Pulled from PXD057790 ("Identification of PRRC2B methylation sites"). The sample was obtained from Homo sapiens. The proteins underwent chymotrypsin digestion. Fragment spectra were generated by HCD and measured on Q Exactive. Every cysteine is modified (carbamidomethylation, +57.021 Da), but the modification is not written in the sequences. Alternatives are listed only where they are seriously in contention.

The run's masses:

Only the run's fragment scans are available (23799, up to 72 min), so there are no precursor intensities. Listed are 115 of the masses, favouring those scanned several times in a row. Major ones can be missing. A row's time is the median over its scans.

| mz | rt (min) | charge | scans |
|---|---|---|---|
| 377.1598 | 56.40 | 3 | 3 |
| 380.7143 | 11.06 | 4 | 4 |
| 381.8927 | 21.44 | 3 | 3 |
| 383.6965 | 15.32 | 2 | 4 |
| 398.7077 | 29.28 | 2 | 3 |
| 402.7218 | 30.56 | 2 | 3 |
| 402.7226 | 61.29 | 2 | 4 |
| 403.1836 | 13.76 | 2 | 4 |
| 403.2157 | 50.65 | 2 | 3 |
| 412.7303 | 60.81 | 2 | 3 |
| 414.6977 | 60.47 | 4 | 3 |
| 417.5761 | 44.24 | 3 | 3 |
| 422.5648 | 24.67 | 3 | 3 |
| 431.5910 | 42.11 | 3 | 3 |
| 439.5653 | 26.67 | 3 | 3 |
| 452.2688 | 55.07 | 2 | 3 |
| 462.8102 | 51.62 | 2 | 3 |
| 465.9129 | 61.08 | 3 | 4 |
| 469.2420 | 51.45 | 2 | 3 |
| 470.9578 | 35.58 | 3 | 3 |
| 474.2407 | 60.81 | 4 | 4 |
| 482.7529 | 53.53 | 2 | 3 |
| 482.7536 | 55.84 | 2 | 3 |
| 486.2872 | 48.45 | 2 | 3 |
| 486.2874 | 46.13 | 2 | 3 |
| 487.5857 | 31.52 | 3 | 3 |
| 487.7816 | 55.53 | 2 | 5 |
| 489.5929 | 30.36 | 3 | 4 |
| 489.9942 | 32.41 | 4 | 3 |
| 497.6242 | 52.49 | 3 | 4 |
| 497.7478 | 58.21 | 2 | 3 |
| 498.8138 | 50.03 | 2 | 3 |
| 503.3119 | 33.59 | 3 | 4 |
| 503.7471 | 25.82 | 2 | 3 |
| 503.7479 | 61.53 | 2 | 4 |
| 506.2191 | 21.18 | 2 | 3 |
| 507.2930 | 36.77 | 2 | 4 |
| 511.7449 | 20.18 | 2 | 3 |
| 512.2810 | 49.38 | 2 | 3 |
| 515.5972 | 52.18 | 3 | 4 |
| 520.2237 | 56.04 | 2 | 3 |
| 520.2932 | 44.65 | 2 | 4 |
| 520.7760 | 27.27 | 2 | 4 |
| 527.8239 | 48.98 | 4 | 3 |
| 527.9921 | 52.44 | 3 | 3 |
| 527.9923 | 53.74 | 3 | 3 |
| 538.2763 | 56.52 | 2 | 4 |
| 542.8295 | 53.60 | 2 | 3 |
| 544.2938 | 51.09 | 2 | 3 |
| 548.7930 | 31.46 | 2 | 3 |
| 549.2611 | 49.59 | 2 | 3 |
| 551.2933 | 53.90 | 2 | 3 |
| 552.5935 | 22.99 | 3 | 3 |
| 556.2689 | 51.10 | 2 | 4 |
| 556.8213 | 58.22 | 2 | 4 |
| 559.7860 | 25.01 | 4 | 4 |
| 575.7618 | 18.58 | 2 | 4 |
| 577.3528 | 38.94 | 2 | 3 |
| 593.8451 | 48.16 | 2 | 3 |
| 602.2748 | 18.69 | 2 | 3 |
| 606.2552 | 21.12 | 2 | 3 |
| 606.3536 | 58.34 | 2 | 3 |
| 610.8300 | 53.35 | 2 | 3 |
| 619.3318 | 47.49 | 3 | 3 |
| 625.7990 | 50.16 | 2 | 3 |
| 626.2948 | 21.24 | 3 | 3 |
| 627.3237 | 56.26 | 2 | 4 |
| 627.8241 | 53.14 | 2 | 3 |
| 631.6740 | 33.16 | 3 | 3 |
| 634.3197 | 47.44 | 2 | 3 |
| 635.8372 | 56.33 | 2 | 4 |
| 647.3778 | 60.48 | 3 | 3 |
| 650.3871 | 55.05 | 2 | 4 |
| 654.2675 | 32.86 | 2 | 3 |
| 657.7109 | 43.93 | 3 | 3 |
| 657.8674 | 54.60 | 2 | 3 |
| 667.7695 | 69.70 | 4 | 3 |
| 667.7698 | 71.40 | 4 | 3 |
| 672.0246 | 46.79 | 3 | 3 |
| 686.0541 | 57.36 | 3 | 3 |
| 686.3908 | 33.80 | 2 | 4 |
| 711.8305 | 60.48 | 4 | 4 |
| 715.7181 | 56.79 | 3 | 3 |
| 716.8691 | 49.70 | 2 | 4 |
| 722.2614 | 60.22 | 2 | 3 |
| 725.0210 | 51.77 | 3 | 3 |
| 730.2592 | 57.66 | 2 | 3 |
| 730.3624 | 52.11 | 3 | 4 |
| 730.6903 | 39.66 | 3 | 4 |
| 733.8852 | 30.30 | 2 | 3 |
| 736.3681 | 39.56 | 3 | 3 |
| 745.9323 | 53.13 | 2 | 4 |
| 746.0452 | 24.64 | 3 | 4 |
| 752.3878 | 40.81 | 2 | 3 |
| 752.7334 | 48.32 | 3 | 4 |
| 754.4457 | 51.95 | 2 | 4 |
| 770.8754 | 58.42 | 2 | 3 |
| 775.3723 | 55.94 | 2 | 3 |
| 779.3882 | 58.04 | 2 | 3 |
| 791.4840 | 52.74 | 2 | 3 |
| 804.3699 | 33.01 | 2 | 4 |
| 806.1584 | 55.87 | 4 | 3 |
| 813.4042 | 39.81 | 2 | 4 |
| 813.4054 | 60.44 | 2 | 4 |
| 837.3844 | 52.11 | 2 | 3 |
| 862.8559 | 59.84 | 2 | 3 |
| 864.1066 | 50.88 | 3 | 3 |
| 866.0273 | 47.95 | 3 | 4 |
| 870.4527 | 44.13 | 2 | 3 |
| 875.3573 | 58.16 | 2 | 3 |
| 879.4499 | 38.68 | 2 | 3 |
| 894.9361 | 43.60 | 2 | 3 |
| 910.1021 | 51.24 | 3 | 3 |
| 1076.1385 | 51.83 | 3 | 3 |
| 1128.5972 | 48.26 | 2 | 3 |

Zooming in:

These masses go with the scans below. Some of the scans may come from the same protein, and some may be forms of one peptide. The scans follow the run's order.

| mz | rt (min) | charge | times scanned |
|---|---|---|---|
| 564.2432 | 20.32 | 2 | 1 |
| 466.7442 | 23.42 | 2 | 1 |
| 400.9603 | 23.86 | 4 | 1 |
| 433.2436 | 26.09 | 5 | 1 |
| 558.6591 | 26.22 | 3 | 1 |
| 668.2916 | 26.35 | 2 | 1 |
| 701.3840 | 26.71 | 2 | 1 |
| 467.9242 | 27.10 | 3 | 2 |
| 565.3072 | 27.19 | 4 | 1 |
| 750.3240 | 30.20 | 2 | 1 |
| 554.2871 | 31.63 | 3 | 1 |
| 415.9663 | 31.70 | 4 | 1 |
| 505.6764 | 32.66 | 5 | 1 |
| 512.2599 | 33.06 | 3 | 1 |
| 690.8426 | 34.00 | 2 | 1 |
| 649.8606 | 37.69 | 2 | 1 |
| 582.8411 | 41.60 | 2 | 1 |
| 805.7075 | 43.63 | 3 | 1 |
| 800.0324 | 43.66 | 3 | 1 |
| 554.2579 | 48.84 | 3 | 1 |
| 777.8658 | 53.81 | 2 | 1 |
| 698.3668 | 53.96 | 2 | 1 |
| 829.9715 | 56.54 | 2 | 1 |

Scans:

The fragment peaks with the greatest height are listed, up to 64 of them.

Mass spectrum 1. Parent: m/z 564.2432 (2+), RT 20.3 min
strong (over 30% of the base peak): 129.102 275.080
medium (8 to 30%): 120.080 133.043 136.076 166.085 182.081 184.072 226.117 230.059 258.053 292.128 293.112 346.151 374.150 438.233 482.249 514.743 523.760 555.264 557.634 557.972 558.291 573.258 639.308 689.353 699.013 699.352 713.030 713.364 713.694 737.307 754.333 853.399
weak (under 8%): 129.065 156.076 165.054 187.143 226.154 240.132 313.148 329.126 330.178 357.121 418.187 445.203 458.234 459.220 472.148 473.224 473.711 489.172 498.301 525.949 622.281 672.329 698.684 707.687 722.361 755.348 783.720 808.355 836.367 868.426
Annotation: [(182.081, "y1"), (438.233, "y3"), (639.308, "y5"), (754.333, "y6"), (853.399, "y7"), (275.080, "b2"), (374.150, "b3"), (489.172, "b4"), (473.711, "b8++"), (292.128, "y2-H2O"), (293.112, "y2-NH3"), (622.281, "y5-NH3"), (737.307, "y6-NH3"), (836.367, "y7-NH3"), (258.053, "b2-NH3"), (357.121, "b3-NH3"), (472.148, "b4-NH3"), (133.043, "a1"), (346.151, "a3"), (330.178, "int. SNK"), (445.203, "int. DSNK"), (458.234, "int. SNKQ"), (136.076, "imm(Y)")]
Candidate: CNVDSNKQY, probability 0.99

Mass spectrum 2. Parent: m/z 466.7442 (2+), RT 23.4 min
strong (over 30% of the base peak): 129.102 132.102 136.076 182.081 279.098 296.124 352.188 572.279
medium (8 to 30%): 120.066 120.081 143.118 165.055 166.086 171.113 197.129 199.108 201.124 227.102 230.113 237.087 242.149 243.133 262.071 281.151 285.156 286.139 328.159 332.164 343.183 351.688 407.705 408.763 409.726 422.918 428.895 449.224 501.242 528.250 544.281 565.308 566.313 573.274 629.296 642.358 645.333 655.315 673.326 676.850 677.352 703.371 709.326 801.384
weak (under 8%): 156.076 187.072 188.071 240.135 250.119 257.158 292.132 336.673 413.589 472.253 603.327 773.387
Annotation: no assignments
Candidate: unassigned

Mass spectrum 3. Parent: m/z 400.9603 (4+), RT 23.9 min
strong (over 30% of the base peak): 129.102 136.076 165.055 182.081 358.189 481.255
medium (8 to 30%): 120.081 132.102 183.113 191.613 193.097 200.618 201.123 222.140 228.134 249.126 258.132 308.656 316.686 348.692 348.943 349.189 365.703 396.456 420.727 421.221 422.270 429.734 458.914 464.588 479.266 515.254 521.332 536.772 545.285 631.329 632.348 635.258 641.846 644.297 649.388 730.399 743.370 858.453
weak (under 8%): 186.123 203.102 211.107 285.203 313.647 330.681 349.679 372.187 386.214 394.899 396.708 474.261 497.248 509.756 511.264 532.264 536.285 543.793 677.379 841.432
Annotation: no assignments
Candidate: unknown

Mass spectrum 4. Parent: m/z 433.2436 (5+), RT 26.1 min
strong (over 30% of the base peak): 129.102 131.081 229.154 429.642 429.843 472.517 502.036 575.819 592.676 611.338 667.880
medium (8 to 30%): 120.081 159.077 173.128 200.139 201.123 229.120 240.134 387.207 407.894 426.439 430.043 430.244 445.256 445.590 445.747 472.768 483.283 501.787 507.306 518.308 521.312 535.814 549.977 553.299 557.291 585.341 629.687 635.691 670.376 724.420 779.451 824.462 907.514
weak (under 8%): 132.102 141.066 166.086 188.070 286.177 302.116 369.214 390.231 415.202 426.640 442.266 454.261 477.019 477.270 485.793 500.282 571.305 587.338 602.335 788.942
Annotation: [(166.086, "y1"), (507.306, "y4"), (779.451, "y7"), (390.231, "y7++"), (907.514, "y8"), (454.261, "y8++"), (518.308, "y9++"), (575.819, "y10++"), (611.338, "y11++"), (407.894, "y11+++"), (667.880, "y12++"), (445.590, "y12+++"), (724.420, "y13++"), (483.283, "y13+++"), (788.942, "y14++"), (824.462, "y15++"), (549.977, "y15+++"), (592.676, "y16+++"), (635.691, "y17+++"), (159.077, "b2"), (445.256, "y8-H2O++"), (445.747, "y8-NH3++"), (602.335, "y11-H2O++"), (141.066, "b2-H2O"), (240.134, "b3-H2O"), (131.081, "a2"), (429.642, "p-H2O^5"), (429.843, "p-NH3^5"), (173.128, "int. TV-CO"), (200.139, "int. KA"), (201.123, "int. TV"), (229.120, "int. VE"), (442.266, "int. KAEI"), (120.081, "imm(F)"), (430.043, "p-NH3^5 iso1"), (430.244, "p-NH3^5 iso2")]
Candidate: GTVEKAEIIADKQSGKKRGF, probability 0.99

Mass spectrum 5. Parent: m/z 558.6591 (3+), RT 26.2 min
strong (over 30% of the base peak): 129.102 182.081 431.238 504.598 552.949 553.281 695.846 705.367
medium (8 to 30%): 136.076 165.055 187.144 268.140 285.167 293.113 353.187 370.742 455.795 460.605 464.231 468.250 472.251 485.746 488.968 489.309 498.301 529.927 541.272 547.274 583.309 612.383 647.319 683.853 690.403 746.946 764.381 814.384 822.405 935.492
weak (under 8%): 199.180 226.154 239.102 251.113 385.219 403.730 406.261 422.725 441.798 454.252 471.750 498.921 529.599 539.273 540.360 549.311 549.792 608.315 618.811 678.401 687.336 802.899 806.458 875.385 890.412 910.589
Annotation: [(182.081, "y1"), (764.381, "y6"), (385.219, "b3"), (612.383, "b5"), (370.742, "b6++"), (406.261, "b7++"), (910.589, "b8"), (455.795, "b8++"), (690.403, "b12++"), (746.946, "b13++"), (136.076, "imm(Y)")]
Candidate: RVEVKKAVPKEDIY, probability 0.99

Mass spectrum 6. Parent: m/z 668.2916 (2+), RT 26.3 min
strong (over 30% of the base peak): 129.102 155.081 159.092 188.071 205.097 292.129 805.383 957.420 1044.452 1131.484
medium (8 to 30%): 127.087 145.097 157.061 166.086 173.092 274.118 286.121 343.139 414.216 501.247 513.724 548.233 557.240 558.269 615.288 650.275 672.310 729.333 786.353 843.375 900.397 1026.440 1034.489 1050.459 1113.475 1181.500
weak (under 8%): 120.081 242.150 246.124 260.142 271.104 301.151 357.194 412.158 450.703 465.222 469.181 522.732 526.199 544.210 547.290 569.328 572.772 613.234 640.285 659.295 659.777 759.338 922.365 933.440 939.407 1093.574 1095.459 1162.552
Annotation: [(205.097, "y1"), (292.129, "y2"), (922.365, "y12"), (1050.459, "y13"), (1181.500, "y14"), (155.081, "b2"), (286.121, "b3"), (414.216, "b4"), (501.247, "b5"), (558.269, "b6"), (615.288, "b7"), (672.310, "b8"), (729.333, "b9"), (786.353, "b10"), (843.375, "b11"), (900.397, "b12"), (450.703, "b12++"), (957.420, "b13"), (1044.452, "b14"), (522.732, "b14++"), (1131.484, "b15"), (274.118, "y2-H2O"), (939.407, "b13-H2O"), (1026.440, "b14-H2O"), (513.724, "b14-H2O++"), (1113.475, "b15-H2O"), (557.240, "b15-H2O++"), (127.087, "a2"), (659.777, "p-NH3++"), (260.142, "int. MK"), (357.194, "int. PMK"), (159.092, "imm(W)")]
Candidate: GPMKSGGGGGGGGSSW, probability 0.99

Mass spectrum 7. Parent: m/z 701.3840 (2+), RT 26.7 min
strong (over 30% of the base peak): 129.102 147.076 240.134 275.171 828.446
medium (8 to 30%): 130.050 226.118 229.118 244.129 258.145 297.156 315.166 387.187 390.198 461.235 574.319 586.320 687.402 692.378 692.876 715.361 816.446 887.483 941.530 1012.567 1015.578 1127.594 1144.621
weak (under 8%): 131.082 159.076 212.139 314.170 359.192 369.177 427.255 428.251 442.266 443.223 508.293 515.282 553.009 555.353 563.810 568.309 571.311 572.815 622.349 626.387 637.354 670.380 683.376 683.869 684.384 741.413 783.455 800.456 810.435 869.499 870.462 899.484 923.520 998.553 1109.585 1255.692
Annotation: [(147.076, "y1"), (275.171, "y2"), (390.198, "y3"), (461.235, "y4"), (574.319, "y5"), (687.402, "y6"), (816.446, "y7"), (887.483, "y8"), (1015.578, "y9"), (508.293, "y9++"), (1144.621, "y10"), (572.815, "y10++"), (622.349, "y11++"), (159.076, "b2"), (258.145, "b3"), (387.187, "b4"), (515.282, "b5"), (586.320, "b6"), (715.361, "b7"), (828.446, "b8"), (941.530, "b9"), (1012.567, "b10"), (1127.594, "b11"), (1255.692, "b12"), (130.050, "y1-NH3"), (443.223, "y4-H2O"), (670.380, "y6-NH3"), (870.462, "y8-NH3"), (998.553, "y9-NH3"), (563.810, "y10-H2O++"), (240.134, "b3-H2O"), (369.177, "b4-H2O"), (568.309, "b6-H2O"), (810.435, "b8-H2O"), (923.520, "b9-H2O"), (1109.585, "b11-H2O"), (131.082, "a2"), (359.192, "a4"), (800.456, "a8"), (692.378, "p-H2O++"), (692.876, "p-NH3++"), (229.118, "int. VE"), (244.129, "int. DK"), (314.170, "int. AEI"), (315.166, "int. ADK"), (427.255, "int. AEII"), (428.251, "int. VEKA"), (442.266, "int. KAEI")]
Candidate: GTVEKAEIIADKQ, probability 0.99

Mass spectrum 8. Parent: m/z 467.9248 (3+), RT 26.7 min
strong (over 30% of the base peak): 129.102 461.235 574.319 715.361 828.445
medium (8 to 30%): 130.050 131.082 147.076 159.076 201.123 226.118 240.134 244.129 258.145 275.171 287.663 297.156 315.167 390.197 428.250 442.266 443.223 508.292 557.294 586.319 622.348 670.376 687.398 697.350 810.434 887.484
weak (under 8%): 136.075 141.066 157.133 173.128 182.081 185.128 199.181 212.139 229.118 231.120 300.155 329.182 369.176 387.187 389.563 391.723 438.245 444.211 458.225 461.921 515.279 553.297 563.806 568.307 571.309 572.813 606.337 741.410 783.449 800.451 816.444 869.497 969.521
The same neutral mass as scan 7, in a different charge state and at about the same time. The peaks in common include that scan's y4, y5, y6, y7, y8, y9++, y10++ and y11++.
Annotation: [(147.076, "y1"), (275.171, "y2"), (390.197, "y3"), (461.235, "y4"), (231.120, "y4++"), (574.319, "y5"), (287.663, "y5++"), (687.398, "y6"), (816.444, "y7"), (887.484, "y8"), (508.292, "y9++"), (572.813, "y10++"), (622.348, "y11++"), (159.076, "b2"), (258.145, "b3"), (387.187, "b4"), (515.279, "b5"), (586.319, "b6"), (715.361, "b7"), (828.445, "b8"), (130.050, "y1-NH3"), (443.223, "y4-H2O"), (444.211, "y4-NH3"), (557.294, "y5-NH3"), (670.376, "y6-NH3"), (563.806, "y10-H2O++"), (141.066, "b2-H2O"), (240.134, "b3-H2O"), (369.176, "b4-H2O"), (568.307, "b6-H2O"), (697.350, "b7-H2O"), (810.434, "b8-H2O"), (131.082, "a2"), (800.451, "a8"), (461.921, "p-H2O+++"), (157.133, "int. IA-CO"), (173.128, "int. TV-CO"), (185.128, "int. IA"), (201.123, "int. TV"), (229.118, "int. VE"), (244.129, "int. DK"), (300.155, "int. IAD"), (315.167, "int. ADK"), (329.182, "int. EKA"), (428.250, "int. VEKA"), (442.266, "int. KAEI"), (458.225, "int. EKAE")]
Candidate: GTVEKAEIIADKQ, probability 0.99

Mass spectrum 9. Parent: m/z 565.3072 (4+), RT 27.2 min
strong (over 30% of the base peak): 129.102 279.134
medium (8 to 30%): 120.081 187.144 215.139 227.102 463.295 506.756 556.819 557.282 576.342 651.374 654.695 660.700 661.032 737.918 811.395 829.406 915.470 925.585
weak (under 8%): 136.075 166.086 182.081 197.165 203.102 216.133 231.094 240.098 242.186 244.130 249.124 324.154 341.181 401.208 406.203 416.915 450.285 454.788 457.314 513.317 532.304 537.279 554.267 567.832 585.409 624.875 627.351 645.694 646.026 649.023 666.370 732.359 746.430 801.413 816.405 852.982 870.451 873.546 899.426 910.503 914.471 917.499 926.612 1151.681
Annotation: [(182.081, "y1"), (279.134, "y2"), (554.267, "y9++"), (242.186, "b2"), (457.314, "b4"), (585.409, "b5"), (925.585, "b8"), (463.295, "b8++"), (1151.681, "b10"), (576.342, "b10++"), (624.875, "b11++"), (416.915, "b11+++"), (737.918, "b13++"), (660.700, "b17+++"), (567.832, "b10-NH3++"), (216.133, "int. SK"), (227.102, "int. PE"), (244.130, "int. KD"), (249.124, "int. FT"), (324.154, "int. PEP"), (341.181, "int. PKD"), (732.359, "int. PEKEFT"), (120.081, "imm(F)"), (136.075, "imm(Y)"), (661.032, "b17+++ iso1")]
Candidate: KISKKPKDPEPPEKEFTPY, probability 0.99

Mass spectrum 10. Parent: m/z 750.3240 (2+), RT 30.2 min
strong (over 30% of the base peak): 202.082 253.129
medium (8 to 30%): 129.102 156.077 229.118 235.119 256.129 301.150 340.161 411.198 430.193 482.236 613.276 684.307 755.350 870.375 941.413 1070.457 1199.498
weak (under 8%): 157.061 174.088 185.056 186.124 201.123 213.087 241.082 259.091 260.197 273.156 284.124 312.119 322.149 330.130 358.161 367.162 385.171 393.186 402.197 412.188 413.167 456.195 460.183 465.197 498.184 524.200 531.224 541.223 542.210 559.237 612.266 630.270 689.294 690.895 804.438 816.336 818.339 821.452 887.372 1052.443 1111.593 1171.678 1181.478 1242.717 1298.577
Annotation: [(156.077, "y1"), (253.129, "y2"), (340.161, "y3"), (411.198, "y4"), (482.236, "y5"), (613.276, "y6"), (684.307, "y7"), (755.350, "y8"), (870.375, "y9"), (941.413, "y10"), (1070.457, "y11"), (1199.498, "y12"), (1298.577, "y13"), (202.082, "b2"), (301.150, "b3"), (430.193, "b4"), (559.237, "b5"), (630.270, "b6"), (816.336, "b8"), (887.372, "b9"), (235.119, "y2-H2O"), (322.149, "y3-H2O"), (393.186, "y4-H2O"), (1052.443, "y11-H2O"), (1181.478, "y12-H2O"), (185.056, "b2-NH3"), (284.124, "b3-NH3"), (413.167, "b4-NH3"), (541.223, "b5-H2O"), (542.210, "b5-NH3"), (612.266, "b6-H2O"), (174.088, "a2"), (273.156, "a3"), (402.197, "a4"), (201.123, "int. VE-CO"), (229.118, "int. VE"), (241.082, "int. EE-H2O"), (256.129, "int. ASP"), (259.091, "int. EE"), (312.119, "int. EEA-H2O"), (330.130, "int. EEA"), (358.161, "int. VEE")]
Candidate: SNVEEADAAMAASPH, probability 0.99

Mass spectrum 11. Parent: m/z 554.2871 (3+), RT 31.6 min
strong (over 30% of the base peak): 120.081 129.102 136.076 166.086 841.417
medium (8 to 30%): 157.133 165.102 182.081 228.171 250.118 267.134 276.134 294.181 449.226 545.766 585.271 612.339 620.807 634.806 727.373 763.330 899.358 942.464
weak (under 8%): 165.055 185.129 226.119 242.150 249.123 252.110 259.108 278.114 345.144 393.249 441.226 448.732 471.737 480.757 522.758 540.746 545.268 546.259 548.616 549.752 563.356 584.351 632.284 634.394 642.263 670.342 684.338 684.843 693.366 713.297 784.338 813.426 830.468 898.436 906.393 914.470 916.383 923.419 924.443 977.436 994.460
Annotation: [(166.086, "y1"), (294.181, "y2"), (393.249, "y3"), (563.356, "y5"), (634.394, "y6"), (693.366, "y13++"), (276.134, "b2"), (642.263, "b5"), (713.297, "b6"), (784.338, "b7"), (899.358, "b8"), (549.752, "b10++"), (585.271, "b11++"), (634.806, "b12++"), (684.338, "b13++"), (684.843, "y13-NH3++"), (259.108, "b2-NH3"), (540.746, "b10-H2O++"), (548.616, "p-NH3+++"), (242.150, "int. AAV"), (120.081, "imm(F)")]
Candidate: FQNHDAADKAAVVKF, probability 0.99

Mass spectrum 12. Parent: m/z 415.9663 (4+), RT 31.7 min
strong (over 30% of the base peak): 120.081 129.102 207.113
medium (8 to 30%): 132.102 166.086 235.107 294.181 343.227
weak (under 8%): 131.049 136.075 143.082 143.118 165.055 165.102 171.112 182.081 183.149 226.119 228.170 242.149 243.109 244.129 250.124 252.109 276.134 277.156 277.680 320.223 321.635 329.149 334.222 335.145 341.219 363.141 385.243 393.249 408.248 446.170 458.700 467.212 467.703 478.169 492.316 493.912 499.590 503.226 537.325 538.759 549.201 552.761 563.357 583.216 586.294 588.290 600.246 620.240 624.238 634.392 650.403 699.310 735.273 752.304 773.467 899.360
Same neutral mass as scan 11, in a different charge state and at about the same time. Shared peaks include that scan's b2, b8, y1, y2, y3, y5 and y6.
Annotation: [(166.086, "y1"), (294.181, "y2"), (393.249, "y3"), (492.316, "y4"), (563.357, "y5"), (634.392, "y6"), (276.134, "b2"), (321.635, "b5++"), (899.360, "b8"), (277.156, "y2-NH3"), (242.149, "int. AAV"), (341.219, "int. AAVV"), (120.081, "imm(F)")]
Candidate: FQNHDAADKAAVVKF, probability 0.99

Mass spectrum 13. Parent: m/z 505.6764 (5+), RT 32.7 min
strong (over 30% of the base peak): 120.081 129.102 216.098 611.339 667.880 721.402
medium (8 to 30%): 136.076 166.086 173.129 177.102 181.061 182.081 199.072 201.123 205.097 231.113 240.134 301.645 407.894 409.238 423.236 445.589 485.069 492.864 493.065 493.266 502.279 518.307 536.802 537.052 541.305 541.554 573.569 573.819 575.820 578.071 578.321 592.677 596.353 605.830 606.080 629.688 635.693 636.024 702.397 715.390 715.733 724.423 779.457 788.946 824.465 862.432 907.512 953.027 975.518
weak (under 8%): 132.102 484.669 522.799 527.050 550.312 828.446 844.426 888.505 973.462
Relative to scan 4, the neutral mass is about 362.16 Da heavier. Recurring here: that scan's y11+++, y12++, y12+++, y13++, y14++, y15++, y16+++ and y17+++.
Annotation: [(166.086, "y1"), (779.457, "y7"), (907.512, "y8"), (518.307, "y9++"), (575.820, "y10++"), (611.339, "y11++"), (407.894, "y11+++"), (667.880, "y12++"), (445.589, "y12+++"), (724.423, "y13++"), (788.946, "y14++"), (824.465, "y15++"), (888.505, "y16++"), (592.677, "y16+++"), (953.027, "y17++"), (635.693, "y17+++"), (702.397, "y19+++"), (721.402, "y20+++"), (216.098, "b2"), (205.097, "y2-H2O"), (199.072, "b2-NH3"), (173.129, "int. TV-CO"), (201.123, "int. TV"), (120.081, "imm(F)"), (636.024, "y17+++ iso1")]
Candidate: SQFGTVEKAEIIADKQSGKKRGF, probability 0.99

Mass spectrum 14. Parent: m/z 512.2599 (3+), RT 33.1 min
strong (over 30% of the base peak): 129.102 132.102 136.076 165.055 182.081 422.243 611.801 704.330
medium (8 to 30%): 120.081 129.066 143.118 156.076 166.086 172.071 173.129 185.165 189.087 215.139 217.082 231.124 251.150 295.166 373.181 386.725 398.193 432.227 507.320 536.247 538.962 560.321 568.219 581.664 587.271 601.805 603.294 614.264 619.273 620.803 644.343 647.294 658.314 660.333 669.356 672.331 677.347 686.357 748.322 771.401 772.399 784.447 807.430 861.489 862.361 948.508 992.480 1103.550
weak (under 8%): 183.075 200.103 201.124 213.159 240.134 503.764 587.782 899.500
Annotation: [(182.081, "y1"), (295.166, "y2"), (432.227, "y3"), (560.321, "y4"), (217.082, "b2"), (373.181, "b3"), (536.247, "b4"), (748.322, "b6"), (862.361, "b7"), (1103.550, "b9"), (620.803, "b10++"), (677.347, "b11++"), (611.801, "b10-H2O++"), (189.087, "a2"), (136.076, "imm(Y)")]
Candidate: TDRYPDNLKHLY, probability 0.99

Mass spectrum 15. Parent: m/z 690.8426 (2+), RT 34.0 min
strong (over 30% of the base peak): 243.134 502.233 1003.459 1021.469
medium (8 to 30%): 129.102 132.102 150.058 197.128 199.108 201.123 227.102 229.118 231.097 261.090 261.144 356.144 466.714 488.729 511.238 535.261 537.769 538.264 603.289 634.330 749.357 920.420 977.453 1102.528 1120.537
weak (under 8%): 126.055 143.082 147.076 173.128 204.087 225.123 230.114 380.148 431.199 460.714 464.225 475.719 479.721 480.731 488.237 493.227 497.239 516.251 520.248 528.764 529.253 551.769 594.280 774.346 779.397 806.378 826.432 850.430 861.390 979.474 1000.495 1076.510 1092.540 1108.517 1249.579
Annotation: [(132.102, "y1"), (261.144, "y2"), (143.082, "b2"), (230.114, "b3"), (464.225, "b5"), (535.261, "b6"), (634.330, "b7"), (749.357, "b8"), (806.378, "b9"), (920.420, "b10"), (460.714, "b10++"), (1021.469, "b11"), (511.238, "b11++"), (1120.537, "b12"), (1249.579, "b13"), (243.134, "y2-H2O"), (1003.459, "b11-H2O"), (502.233, "b11-H2O++"), (1102.528, "b12-H2O"), (551.769, "b12-H2O++"), (1092.540, "a12"), (173.128, "int. TV-CO"), (201.123, "int. TV"), (229.118, "int. VE"), (520.248, "int. PHAVD")]
Candidate: AASPHAVDGNTVEL, probability 0.99

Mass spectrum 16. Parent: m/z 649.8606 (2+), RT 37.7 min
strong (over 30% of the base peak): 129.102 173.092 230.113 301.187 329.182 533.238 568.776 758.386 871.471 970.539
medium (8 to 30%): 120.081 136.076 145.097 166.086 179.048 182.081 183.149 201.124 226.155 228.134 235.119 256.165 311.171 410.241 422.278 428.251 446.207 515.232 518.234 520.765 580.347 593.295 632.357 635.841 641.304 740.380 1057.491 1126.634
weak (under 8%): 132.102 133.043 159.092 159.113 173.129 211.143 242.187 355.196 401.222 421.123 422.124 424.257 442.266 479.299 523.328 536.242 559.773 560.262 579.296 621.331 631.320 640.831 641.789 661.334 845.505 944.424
Annotation: no assignments
Candidate: unassigned

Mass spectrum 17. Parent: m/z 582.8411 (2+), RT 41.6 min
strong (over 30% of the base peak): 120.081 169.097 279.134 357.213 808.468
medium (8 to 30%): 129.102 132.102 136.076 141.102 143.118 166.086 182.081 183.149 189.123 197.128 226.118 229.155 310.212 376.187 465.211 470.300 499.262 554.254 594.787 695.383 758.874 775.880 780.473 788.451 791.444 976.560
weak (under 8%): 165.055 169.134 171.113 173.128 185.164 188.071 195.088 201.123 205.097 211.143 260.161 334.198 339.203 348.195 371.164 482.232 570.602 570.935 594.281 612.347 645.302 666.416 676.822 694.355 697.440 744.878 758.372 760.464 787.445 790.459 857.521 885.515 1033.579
Annotation: [(132.102, "y1"), (189.123, "y2"), (260.161, "y3"), (357.213, "y4"), (470.300, "y5"), (666.416, "y7"), (499.262, "b4"), (695.383, "b6"), (348.195, "b6++"), (808.468, "b7"), (976.560, "b9"), (1033.579, "b10"), (171.113, "y2-H2O"), (339.203, "y4-H2O"), (226.118, "b2-NH3"), (482.232, "b4-NH3"), (790.459, "b7-H2O"), (791.444, "b7-NH3"), (780.473, "a7"), (310.212, "int. PVL")]
Candidate: KNQQPVLPAGL, probability 0.99

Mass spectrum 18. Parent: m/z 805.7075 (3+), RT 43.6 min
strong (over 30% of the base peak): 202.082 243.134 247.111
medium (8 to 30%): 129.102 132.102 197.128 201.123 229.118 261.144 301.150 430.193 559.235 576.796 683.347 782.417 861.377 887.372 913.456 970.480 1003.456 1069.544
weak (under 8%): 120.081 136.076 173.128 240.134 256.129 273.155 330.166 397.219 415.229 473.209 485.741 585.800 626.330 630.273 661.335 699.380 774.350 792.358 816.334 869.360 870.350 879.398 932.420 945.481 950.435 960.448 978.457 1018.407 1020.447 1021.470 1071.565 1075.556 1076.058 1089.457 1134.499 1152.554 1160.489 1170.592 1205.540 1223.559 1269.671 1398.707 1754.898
Annotation: [(132.102, "y1"), (261.144, "y2"), (202.082, "b2"), (301.150, "b3"), (430.193, "b4"), (559.235, "b5"), (630.273, "b6"), (816.334, "b8"), (887.372, "b9"), (1018.407, "b10"), (1089.457, "b11"), (1160.489, "b12"), (243.134, "y2-H2O"), (869.360, "b9-H2O"), (870.350, "b9-NH3"), (273.155, "a3"), (173.128, "int. TV-CO"), (201.123, "int. TV"), (229.118, "int. VE"), (256.129, "int. ASP"), (330.166, "int. TVE")]
Candidate: SNVEEADAAMAASPH(ox)AVDGNTVEL at M+1, probability 0.65; alternatively SNVEEADAAMAASP(ox)HAVDGNTVEL at M+1, probability 0.15

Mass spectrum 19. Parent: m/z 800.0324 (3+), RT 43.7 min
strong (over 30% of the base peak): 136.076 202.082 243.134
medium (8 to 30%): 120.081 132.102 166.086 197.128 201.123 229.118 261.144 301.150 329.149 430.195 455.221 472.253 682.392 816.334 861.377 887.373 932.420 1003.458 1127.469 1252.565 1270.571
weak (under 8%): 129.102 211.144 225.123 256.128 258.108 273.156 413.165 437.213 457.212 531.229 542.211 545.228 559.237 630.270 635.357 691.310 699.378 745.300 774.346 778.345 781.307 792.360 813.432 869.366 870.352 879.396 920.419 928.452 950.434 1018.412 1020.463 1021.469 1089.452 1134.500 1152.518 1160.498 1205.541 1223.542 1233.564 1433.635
Compared with scan 10, this peptide measures about 898.44 Da heavier. The peaks in common include that scan's b2, b3, b4, b5, b6, b8 and b9.
Annotation: [(132.102, "y1"), (261.144, "y2"), (202.082, "b2"), (301.150, "b3"), (430.195, "b4"), (559.237, "b5"), (630.270, "b6"), (745.300, "b7"), (816.334, "b8"), (887.373, "b9"), (1018.412, "b10"), (1089.452, "b11"), (1160.498, "b12"), (243.134, "y2-H2O"), (413.165, "b4-NH3"), (542.211, "b5-NH3"), (869.366, "b9-H2O"), (870.352, "b9-NH3"), (273.156, "a3"), (201.123, "int. TV"), (229.118, "int. VE"), (256.128, "int. ASP"), (258.108, "int. ADA")]
Candidate: SNVEEADAAMAASPHAVDGNTVEL, probability 0.99

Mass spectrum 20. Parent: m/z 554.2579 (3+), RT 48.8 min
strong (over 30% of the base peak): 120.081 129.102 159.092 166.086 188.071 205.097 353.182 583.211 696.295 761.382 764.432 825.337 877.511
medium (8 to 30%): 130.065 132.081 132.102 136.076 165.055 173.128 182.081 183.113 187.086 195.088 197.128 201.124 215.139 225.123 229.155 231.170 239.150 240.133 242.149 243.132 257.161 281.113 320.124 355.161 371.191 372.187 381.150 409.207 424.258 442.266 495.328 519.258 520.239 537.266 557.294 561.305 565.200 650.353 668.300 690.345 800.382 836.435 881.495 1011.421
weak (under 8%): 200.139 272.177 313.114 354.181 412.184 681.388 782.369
Annotation: [(166.086, "y1"), (281.113, "y2"), (409.207, "y3"), (537.266, "y4"), (650.353, "y5"), (836.435, "y6"), (195.088, "b2"), (381.150, "b4"), (583.211, "b6"), (696.295, "b7"), (825.337, "b8"), (1011.421, "b9"), (519.258, "y4-H2O"), (520.239, "y4-NH3"), (565.200, "b6-H2O"), (668.300, "a7"), (372.187, "int. QKD"), (120.081, "imm(F)"), (159.092, "imm(W)")]
Candidate: HGADSDIEWLQKDF, probability 0.99

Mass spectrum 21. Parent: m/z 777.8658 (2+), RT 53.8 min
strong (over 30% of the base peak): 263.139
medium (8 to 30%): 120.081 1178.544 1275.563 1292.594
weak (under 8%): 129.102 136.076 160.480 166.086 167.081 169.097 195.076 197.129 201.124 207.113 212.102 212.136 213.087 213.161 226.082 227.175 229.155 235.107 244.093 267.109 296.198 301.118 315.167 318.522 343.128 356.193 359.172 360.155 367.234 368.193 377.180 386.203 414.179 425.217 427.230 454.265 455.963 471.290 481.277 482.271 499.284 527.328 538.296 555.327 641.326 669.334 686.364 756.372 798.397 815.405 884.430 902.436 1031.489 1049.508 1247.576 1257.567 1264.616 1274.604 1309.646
Annotation: [(166.086, "y1"), (263.139, "y2"), (377.180, "y3"), (555.327, "b5"), (686.364, "b6"), (815.405, "b7"), (902.436, "b8"), (1049.508, "b9"), (1178.544, "b10"), (1292.594, "b11"), (359.172, "y3-H2O"), (360.155, "y3-NH3"), (425.217, "b4-NH3"), (538.296, "b5-NH3"), (669.334, "b6-NH3"), (884.430, "b8-H2O"), (1031.489, "b9-H2O"), (1275.563, "b11-NH3"), (527.328, "a5"), (207.113, "int. SF-CO"), (212.102, "int. NP"), (226.082, "int. EN-H2O"), (235.107, "int. SF"), (244.093, "int. EN"), (356.193, "int. QNI"), (427.230, "int. AQNI"), (120.081, "imm(F)")]
Candidate: KAQNIMESFENPF, probability 0.99

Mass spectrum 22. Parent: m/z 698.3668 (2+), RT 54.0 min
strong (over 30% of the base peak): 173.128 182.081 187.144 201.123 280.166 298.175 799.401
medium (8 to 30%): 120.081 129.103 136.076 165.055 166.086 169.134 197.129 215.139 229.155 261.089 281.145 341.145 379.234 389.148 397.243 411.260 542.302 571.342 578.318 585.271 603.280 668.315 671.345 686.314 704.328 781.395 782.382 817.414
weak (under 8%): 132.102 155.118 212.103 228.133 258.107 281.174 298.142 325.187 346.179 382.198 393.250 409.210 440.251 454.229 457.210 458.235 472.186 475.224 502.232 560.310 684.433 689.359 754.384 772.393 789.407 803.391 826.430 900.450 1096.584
Annotation: no assignments
Candidate: not identified

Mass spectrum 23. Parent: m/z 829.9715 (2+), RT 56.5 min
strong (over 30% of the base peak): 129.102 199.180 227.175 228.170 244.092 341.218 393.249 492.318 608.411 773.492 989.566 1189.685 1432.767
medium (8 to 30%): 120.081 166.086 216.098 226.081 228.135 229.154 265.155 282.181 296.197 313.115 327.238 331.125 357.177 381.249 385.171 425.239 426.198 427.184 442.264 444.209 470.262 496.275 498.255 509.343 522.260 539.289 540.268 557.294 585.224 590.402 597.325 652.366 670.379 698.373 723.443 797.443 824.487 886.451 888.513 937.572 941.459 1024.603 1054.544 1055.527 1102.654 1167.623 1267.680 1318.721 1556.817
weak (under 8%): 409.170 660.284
Annotation: [(166.086, "y1"), (265.155, "y2"), (393.249, "y3"), (492.318, "y4"), (773.492, "y7"), (888.513, "y8"), (989.566, "y9"), (1102.654, "y10"), (1189.685, "y11"), (1318.721, "y12"), (1432.767, "y13"), (227.175, "b2"), (341.218, "b3"), (470.262, "b4"), (557.294, "b5"), (670.379, "b6"), (886.451, "b8"), (1054.544, "b10"), (1167.623, "b11"), (540.268, "b5-NH3"), (652.366, "b6-H2O"), (199.180, "a2"), (442.264, "a4"), (216.098, "int. NE-CO"), (226.081, "int. NE-H2O"), (228.135, "int. LN"), (228.170, "int. VK"), (244.092, "int. NE"), (282.181, "int. PAI"), (313.115, "int. NES-H2O"), (327.238, "int. VKV"), (331.125, "int. NES"), (357.177, "int. LNE"), (381.249, "int. PAIV"), (385.171, "int. TDPA"), (444.209, "int. LNES"), (509.343, "int. PAIVK"), (608.411, "int. PAIVKV"), (120.081, "imm(F)")]
Candidate: ILNESLTDPAIVKVF, probability 0.99

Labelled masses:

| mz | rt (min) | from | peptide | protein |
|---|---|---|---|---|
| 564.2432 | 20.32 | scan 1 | CNVDSNKQY | EXOSC10 |
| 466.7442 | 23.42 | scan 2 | unlabelled | - |
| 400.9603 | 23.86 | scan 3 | unlabelled | - |
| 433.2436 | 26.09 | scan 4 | GTVEKAEIIADKQSGKKRGF | HNRNPA0 |
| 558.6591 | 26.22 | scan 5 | RVEVKKAVPKEDIY | HNRNPA0 |
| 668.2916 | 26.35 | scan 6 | GPMKSGGGGGGGGSSW | HNRNPA0 |
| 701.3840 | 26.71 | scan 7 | GTVEKAEIIADKQ | HNRNPA0 |
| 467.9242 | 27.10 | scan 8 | GTVEKAEIIADKQ | HNRNPA0 |
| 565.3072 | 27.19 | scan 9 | KISKKPKDPEPPEKEFTPY | EXOSC10 |
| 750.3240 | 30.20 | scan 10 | SNVEEADAAMAASPH | HNRNPA0 |
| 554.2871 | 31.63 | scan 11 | FQNHDAADKAAVVKF | HNRNPA0 |
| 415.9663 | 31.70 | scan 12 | FQNHDAADKAAVVKF | HNRNPA0 |
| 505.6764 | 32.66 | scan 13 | SQFGTVEKAEIIADKQSGKKRGF | HNRNPA0 |
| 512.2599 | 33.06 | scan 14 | TDRYPDNLKHLY | CCDC59 |
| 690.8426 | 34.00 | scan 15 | AASPHAVDGNTVEL | HNRNPA0 |
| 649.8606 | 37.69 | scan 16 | unlabelled | - |
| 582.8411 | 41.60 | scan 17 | KNQQPVLPAGL | EXOSC10 |
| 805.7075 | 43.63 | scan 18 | SNVEEADAAMAASPH(ox)AVDGNTVEL at M+1 (site uncertain) | HNRNPA0 |
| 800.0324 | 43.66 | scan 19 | SNVEEADAAMAASPHAVDGNTVEL | HNRNPA0 |
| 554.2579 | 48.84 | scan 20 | HGADSDIEWLQKDF | EXOSC10 |
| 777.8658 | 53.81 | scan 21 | KAQNIMESFENPF | EXOSC10 |
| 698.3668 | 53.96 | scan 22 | unlabelled | - |
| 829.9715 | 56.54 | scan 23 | ILNESLTDPAIVKVF | EXOSC10 |

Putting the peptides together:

- Scans 1, 9, 17, 20, 21 and 23: 6 peptides of Exosome complex component 10 (EXOSC10, Q01780). These scans cover residues 136-146, 351-379, 411-419, 680-692 and 800-818 of its 885 residues.
- Scans 4, 5, 6, 7, 8, 10, 11, 12, 13, 15, 18 and 19: 9 peptides of Heterogeneous nuclear ribonucleoprotein A0 (HNRNPA0, Q13151). These scans cover residues 56-79, 119-141, 146-160, 167-180 and 266-281 of its 305 residues.